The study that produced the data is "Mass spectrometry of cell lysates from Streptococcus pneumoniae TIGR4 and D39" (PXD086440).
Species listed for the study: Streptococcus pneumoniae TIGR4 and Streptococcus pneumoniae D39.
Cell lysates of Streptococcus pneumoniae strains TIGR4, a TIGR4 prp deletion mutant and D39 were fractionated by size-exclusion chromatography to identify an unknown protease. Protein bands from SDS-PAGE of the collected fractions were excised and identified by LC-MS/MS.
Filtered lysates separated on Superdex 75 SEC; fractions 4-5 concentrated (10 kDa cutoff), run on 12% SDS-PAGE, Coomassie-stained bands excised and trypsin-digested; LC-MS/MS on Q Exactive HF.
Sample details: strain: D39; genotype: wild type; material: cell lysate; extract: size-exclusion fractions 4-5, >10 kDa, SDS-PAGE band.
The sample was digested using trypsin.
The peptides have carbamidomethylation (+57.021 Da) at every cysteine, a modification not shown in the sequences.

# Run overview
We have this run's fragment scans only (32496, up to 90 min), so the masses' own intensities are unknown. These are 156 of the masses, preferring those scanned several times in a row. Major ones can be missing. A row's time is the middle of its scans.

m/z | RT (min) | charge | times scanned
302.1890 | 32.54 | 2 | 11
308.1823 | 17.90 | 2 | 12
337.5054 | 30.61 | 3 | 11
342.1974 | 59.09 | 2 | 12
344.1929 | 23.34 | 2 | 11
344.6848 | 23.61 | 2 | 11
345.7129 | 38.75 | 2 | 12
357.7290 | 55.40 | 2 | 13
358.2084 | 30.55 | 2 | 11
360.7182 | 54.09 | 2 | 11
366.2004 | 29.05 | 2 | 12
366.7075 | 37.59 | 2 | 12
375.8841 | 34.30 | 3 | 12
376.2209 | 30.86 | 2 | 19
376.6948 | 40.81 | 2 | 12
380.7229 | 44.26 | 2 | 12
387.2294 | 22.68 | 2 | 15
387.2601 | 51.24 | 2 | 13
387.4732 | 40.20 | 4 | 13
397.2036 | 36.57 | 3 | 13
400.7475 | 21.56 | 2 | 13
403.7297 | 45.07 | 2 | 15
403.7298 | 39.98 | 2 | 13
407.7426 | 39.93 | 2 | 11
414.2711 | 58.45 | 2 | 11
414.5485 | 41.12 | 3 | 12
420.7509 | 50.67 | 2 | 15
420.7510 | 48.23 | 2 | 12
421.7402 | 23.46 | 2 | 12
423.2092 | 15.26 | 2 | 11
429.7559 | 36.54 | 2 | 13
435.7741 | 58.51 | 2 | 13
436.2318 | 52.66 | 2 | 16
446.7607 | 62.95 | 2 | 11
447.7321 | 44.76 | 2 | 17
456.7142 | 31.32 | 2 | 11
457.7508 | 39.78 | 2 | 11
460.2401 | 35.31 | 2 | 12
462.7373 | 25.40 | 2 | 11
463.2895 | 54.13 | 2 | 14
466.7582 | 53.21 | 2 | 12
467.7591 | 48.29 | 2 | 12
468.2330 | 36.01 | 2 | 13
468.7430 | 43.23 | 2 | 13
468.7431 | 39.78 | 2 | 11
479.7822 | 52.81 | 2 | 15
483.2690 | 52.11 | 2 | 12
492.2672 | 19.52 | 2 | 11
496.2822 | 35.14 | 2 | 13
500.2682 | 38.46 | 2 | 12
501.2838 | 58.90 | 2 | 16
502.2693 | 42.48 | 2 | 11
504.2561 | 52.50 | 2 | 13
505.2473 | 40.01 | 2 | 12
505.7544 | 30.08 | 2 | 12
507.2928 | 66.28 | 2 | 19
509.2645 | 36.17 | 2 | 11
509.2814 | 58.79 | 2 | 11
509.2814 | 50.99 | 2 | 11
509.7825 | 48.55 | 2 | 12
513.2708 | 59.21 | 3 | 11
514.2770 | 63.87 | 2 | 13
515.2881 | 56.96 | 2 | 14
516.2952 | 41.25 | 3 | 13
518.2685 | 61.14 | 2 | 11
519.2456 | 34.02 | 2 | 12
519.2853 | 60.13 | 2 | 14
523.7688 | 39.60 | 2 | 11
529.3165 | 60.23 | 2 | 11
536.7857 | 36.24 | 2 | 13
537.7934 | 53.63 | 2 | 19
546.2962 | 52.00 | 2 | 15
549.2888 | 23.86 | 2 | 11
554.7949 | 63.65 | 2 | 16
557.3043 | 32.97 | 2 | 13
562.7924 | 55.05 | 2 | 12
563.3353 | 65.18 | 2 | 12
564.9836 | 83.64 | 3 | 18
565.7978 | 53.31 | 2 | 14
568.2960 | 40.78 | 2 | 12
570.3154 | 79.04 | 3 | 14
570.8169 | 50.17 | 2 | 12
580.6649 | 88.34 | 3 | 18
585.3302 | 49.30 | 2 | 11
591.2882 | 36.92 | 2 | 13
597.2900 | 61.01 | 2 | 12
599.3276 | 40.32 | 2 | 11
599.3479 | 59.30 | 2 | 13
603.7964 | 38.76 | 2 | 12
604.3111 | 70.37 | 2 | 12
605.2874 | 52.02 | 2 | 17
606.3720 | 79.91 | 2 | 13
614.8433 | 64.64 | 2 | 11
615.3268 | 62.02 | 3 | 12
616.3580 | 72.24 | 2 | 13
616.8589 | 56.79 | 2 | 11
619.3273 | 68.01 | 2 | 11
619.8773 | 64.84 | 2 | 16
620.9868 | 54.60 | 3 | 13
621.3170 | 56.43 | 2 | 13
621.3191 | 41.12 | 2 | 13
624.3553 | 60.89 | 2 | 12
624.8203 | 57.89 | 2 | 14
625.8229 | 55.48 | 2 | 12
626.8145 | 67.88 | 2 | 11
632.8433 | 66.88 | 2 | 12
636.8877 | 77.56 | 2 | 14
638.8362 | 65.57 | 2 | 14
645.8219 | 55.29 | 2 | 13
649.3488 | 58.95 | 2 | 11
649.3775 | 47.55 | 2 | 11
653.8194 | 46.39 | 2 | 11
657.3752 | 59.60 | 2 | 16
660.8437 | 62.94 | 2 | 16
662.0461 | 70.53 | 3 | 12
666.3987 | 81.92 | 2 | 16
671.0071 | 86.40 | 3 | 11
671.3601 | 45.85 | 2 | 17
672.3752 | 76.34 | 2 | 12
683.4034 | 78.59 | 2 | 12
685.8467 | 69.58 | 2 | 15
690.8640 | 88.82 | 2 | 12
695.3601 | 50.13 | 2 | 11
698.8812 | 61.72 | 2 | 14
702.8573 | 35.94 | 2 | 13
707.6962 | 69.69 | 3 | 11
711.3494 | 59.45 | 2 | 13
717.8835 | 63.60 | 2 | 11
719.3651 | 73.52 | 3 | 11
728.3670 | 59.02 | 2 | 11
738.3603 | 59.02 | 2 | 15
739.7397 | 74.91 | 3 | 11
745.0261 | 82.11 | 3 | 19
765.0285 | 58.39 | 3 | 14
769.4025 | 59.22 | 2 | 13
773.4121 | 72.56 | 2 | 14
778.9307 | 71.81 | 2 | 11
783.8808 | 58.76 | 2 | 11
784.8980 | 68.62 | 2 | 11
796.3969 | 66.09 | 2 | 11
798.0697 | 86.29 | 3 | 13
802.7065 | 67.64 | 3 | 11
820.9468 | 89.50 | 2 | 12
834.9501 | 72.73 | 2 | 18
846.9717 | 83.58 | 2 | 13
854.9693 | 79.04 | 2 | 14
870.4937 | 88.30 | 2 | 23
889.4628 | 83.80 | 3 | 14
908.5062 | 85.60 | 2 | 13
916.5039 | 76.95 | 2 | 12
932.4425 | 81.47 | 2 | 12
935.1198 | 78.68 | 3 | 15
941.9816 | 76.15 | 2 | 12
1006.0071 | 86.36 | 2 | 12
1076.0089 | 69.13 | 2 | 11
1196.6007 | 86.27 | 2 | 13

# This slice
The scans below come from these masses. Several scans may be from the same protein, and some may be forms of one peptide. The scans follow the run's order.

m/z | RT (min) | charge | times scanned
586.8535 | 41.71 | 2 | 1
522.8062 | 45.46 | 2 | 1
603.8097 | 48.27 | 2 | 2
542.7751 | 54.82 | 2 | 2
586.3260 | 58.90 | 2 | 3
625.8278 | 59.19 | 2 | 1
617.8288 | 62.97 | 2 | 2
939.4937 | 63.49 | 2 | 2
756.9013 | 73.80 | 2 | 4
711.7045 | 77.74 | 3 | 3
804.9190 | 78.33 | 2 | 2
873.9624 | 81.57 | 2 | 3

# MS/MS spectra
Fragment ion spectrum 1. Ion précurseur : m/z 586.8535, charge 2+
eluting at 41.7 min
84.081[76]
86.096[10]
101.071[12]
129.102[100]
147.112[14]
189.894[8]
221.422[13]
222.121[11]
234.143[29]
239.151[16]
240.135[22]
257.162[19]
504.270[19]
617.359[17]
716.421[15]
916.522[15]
Rank 1: KQTVVINGVSK (prob. 99%)
Protein: Aminotransferase (aspC, A0A0H2ZNI6)
Peaks accounted for: imm K-NH3 = 84.081, imm L/I = 86.096, imm Q = 101.071, y1-H2O = 129.102, y1 = 147.112, y2 = 234.143, b2-H2O = 239.151, b2-NH3 = 240.135, b2 = 257.162, y5 = 504.270, y6 = 617.359, y7 = 716.421, y9 = 916.522

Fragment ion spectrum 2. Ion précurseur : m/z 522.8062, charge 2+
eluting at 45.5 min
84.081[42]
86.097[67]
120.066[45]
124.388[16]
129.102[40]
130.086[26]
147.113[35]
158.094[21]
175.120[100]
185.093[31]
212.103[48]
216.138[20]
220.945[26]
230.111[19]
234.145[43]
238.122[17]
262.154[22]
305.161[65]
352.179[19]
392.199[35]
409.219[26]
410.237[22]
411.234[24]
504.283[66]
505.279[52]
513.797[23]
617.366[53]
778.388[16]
Relative to scan 1, this peptide measures about 128.09 Da lighter. Recurring here: that scan's y1, y2 and y6.
Rank 1: QTVVINGVSK (prob. 90%)
Protein: Aminotransferase (aspC, A0A0H2ZNI6)
Peaks accounted for: imm K-NH3 = 84.081, imm L/I = 86.097, y1-H2O = 129.102, y1-NH3 = 130.086, y1 = 147.113, b2-H2O = 212.103, y2-H2O = 216.138, b2 = 230.111, y2 = 234.145, b4-H2O = 410.237, y5 = 504.283, prec-H2O 2+ = 513.797, y6 = 617.366

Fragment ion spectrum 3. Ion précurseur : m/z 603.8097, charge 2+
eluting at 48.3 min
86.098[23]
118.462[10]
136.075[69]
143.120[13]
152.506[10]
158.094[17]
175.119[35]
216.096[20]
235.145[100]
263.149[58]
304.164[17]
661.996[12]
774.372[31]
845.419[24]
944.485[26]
Rank 1: YVVAGDGQIRE (prob. 90%)
Protein: Gamma-glutamyl phosphate reductase (proA, A0A4M3JMU6)
Peaks accounted for: imm L/I = 86.098, imm Y = 136.075, a2 = 235.145, y2 = 304.164, y7 = 774.372, y8 = 845.419, y9 = 944.485

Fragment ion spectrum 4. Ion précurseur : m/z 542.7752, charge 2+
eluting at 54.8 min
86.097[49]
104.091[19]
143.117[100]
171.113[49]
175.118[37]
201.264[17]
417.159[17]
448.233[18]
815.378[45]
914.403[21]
Rank 1: AVVNSYFER (prob. 90%)
Protein: Aminotransferase (aspC, A0A0H2ZNI6)
Peaks accounted for: a2 = 143.117, b2 = 171.113, y1 = 175.118, y6 = 815.378

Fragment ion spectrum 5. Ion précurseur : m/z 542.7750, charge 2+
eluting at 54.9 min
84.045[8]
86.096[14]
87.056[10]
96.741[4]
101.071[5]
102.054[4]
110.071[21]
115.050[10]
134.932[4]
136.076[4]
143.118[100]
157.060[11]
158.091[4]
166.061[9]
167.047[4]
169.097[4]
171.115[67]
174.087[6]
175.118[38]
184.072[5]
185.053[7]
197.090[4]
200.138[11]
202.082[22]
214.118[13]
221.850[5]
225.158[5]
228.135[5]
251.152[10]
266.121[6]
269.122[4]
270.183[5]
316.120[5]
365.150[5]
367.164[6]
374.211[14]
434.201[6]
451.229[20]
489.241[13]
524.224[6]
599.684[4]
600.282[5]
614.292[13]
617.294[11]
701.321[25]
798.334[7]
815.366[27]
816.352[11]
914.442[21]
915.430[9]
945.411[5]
Same precursor as scan 4 and at about the same time. The peaks in common include that scan's b2, y1 and y6.
Rank 1: AVVNSYFER (prob. 99%)
Protein: Aminotransferase (aspC, A0A0H2ZNI6)
Peaks accounted for: imm E-H2O = 84.045, imm N = 87.056, imm E = 102.054, imm Y = 136.076, a2 = 143.118, y1-NH3 = 158.091, b2 = 171.115, internal NS-CO = 174.087, y1 = 175.118, internal NS-H2O = 184.072, internal NS = 202.082, internal VN = 214.118, b3 = 270.183, y3-NH3 = 434.201, y3 = 451.229, y4 = 614.292, b6-NH3 = 617.294, y5 = 701.321, y6-NH3 = 798.334, y6 = 815.366, y7 = 914.442

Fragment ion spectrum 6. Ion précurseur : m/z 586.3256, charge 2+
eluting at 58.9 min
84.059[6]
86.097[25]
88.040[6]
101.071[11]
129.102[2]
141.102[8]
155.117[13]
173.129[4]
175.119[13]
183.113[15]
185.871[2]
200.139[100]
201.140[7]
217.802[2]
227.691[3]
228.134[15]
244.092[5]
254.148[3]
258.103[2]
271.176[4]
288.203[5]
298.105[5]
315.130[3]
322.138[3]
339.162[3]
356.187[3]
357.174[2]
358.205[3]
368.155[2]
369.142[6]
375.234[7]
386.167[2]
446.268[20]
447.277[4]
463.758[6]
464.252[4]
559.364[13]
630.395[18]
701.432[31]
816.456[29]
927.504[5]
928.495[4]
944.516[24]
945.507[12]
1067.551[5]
Rank 1: NIQDAAIASIR (prob. 99%)
Protein: Aminotransferase (aspC, A0A0H2ZNI6)
Peaks accounted for: imm L/I = 86.097, imm D = 88.040, imm Q = 101.071, y1 = 175.119, a2 = 200.139, a2 13C = 201.140, b2 = 228.134, internal QD = 244.092, y2-NH3 = 271.176, y2 = 288.203, internal QDA = 315.130, b3-NH3 = 339.162, internal IQD = 357.174, y3-NH3 = 358.205, y3 = 375.234, internal QDAA = 386.167, y4 = 446.268, y9-H2O 2+ = 463.758, y9-NH3 2+ = 464.252, y6 = 630.395, y7 = 701.432, y8 = 816.456, y9 = 944.516

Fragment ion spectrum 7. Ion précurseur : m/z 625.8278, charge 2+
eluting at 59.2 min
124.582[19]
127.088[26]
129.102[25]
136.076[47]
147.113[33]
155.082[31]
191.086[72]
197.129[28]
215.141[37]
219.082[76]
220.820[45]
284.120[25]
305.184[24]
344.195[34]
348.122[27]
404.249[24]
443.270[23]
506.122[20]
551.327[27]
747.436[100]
Rank 1: M(+15.99)AEGVPVFVSAK (prob. 99%)
Protein: Aminotransferase (aspC, A0A0H2ZNI6)
Peaks accounted for: y1-H2O = 129.102, y1 = 147.113, b2-CH4SO = 155.082, a2 = 191.086, internal VP = 197.129, b2 = 219.082, y3 = 305.184, internal PVF = 344.195, b3 = 348.122, y4 = 404.249, y9-H2O 2+ = 443.270, y5 = 551.327, y7 = 747.436

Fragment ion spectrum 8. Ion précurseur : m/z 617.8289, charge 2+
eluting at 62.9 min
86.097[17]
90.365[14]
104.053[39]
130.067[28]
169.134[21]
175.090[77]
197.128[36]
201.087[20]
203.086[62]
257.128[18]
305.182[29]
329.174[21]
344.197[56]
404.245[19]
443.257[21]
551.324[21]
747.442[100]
Against scan 7, this peptide measures about 16.00 Da lighter. Recurring here: scan 7's y3, y4, y5 and y7. Moved by the same mass: that scan's b2 to 203.086.
Rank 1: MAEGVPVFVSAK (prob. 90%)
Protein: Aminotransferase (aspC, A0A0H2ZNI6)
Peaks accounted for: imm M = 104.053, internal VP-CO = 169.134, a2 = 175.090, internal VP = 197.128, internal AE = 201.087, b2 = 203.086, y3 = 305.182, internal PVF = 344.197, y4 = 404.245, y9-H2O 2+ = 443.257, y5 = 551.324, y7 = 747.442

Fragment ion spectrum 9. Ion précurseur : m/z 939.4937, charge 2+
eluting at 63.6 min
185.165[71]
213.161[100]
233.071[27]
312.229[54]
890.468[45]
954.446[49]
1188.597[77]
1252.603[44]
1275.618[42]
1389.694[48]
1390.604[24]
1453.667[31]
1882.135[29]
Rank 1: VLVLNSPSNPTGM(+15.99)IYTR (prob. 90%)
Protein: Aminotransferase (aspC, A0A0H2ZNI6)
Peaks accounted for: a2 = 185.165, b2 = 213.161, b3 = 312.229, y8-CH4SO = 890.468, y11-CH4SO = 1188.597, y11 = 1252.603, y13 = 1453.667

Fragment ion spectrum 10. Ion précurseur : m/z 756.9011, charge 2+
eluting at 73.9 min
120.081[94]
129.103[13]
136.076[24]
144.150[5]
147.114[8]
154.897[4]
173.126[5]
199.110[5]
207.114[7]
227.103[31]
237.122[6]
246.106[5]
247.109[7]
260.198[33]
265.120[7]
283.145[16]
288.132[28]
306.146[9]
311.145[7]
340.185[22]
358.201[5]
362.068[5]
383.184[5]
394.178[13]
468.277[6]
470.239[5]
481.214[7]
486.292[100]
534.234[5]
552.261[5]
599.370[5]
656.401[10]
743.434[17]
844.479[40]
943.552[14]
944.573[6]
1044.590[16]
Rank 1: ASFYTVTSGLPELK (prob. 99%)
Protein: Aminotransferase (aspC, A0A0H2ZNI6)
Peaks accounted for: imm F = 120.081, y1-H2O = 129.103, imm Y = 136.076, y1 = 147.114, internal PE-CO = 199.110, internal PE = 227.103, internal YT-CO = 237.122, internal YT-H2O = 247.109, y2 = 260.198, internal YT = 265.120, b3-H2O = 288.132, b3 = 306.146, internal LPE = 340.185, y4-H2O = 468.277, y4 = 486.292, y5 = 599.370, y6 = 656.401, y7 = 743.434, y8 = 844.479, y9 = 943.552, y10 = 1044.590

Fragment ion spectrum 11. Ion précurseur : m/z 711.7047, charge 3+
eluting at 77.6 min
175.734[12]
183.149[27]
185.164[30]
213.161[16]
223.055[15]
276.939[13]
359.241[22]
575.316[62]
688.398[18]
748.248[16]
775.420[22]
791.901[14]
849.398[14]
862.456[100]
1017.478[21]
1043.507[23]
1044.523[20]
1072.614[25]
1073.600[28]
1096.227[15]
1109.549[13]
Rank 1: LVYNGHEFTPISSLSEAIR (prob. 90%)
Protein: Aminotransferase (aspC, A0A0H2ZNI6)
Peaks accounted for: a2 = 185.164, b2 = 213.161, y3 = 359.241, y5 = 575.316, y6 = 688.398, y7 = 775.420, y8 = 862.456, b9-H2O = 1043.507, y10 = 1072.614

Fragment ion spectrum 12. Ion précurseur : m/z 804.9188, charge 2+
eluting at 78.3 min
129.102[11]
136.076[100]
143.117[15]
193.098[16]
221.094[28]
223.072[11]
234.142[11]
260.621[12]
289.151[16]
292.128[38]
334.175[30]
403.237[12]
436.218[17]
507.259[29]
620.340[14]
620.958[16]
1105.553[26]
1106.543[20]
Rank 1: IGYAVGEADIIAAMSK (prob. 90%)
Protein: Aminotransferase (aspC, A0A0H2ZNI6)
Peaks accounted for: y1-H2O = 129.102, imm Y = 136.076, a2 = 143.117, y2 = 234.142, internal GYA = 292.128, b3 = 334.175, y4 = 436.218, y5 = 507.259, y6 = 620.340, y11 = 1105.553

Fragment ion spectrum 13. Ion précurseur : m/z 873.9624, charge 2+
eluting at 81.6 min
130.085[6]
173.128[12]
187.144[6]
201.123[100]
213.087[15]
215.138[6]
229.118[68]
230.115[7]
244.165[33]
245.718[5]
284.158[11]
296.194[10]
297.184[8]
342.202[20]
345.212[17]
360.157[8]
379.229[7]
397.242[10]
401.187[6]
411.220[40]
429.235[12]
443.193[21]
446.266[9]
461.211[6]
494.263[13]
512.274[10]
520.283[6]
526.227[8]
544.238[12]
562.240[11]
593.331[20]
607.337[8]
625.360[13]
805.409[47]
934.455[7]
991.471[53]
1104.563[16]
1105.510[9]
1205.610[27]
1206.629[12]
Rank 1: DILSLTLGEPDFTTPK (prob. 99%)
Protein: Aminotransferase (aspC, A0A0H2ZNI6)
Peaks accounted for: y1-NH3 = 130.085, internal LT-CO = 187.144, a2 = 201.123, internal PD = 213.087, internal LT = 215.138, b2 = 229.118, y2 = 244.165, b3 = 342.202, y3 = 345.212, internal PDF = 360.157, b4-H2O = 411.220, b4 = 429.235, y4 = 446.266, y5 = 593.331, b6-H2O = 625.360, y7 = 805.409, y8 = 934.455, y9 = 991.471, y10 = 1104.563, y11 = 1205.610

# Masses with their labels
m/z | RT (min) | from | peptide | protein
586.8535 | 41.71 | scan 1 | KQTVVINGVSK | aspC
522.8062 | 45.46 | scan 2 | QTVVINGVSK | aspC
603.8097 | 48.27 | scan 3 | YVVAGDGQIRE | proA
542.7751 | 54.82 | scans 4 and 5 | AVVNSYFER | aspC
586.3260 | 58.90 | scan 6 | NIQDAAIASIR | aspC
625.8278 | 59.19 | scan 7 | M(+15.99)AEGVPVFVSAK | aspC
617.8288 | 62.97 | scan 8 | MAEGVPVFVSAK | aspC
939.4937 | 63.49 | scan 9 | VLVLNSPSNPTGM(+15.99)IYTR | aspC
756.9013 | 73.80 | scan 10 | ASFYTVTSGLPELK | aspC
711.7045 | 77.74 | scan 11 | LVYNGHEFTPISSLSEAIR | aspC
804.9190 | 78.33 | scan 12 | IGYAVGEADIIAAMSK | aspC
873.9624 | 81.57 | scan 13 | DILSLTLGEPDFTTPK | aspC

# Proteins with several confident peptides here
- Scans 1, 2, 4, 5, 6, 7, 8, 9, 10, 11, 12 and 13: 10 peptides of Aminotransferase (aspC, A0A0H2ZNI6). These scans cover residues 31-57, 61-83, 134-145, 167-183, 209-238 and 247-262 of its 395 residues.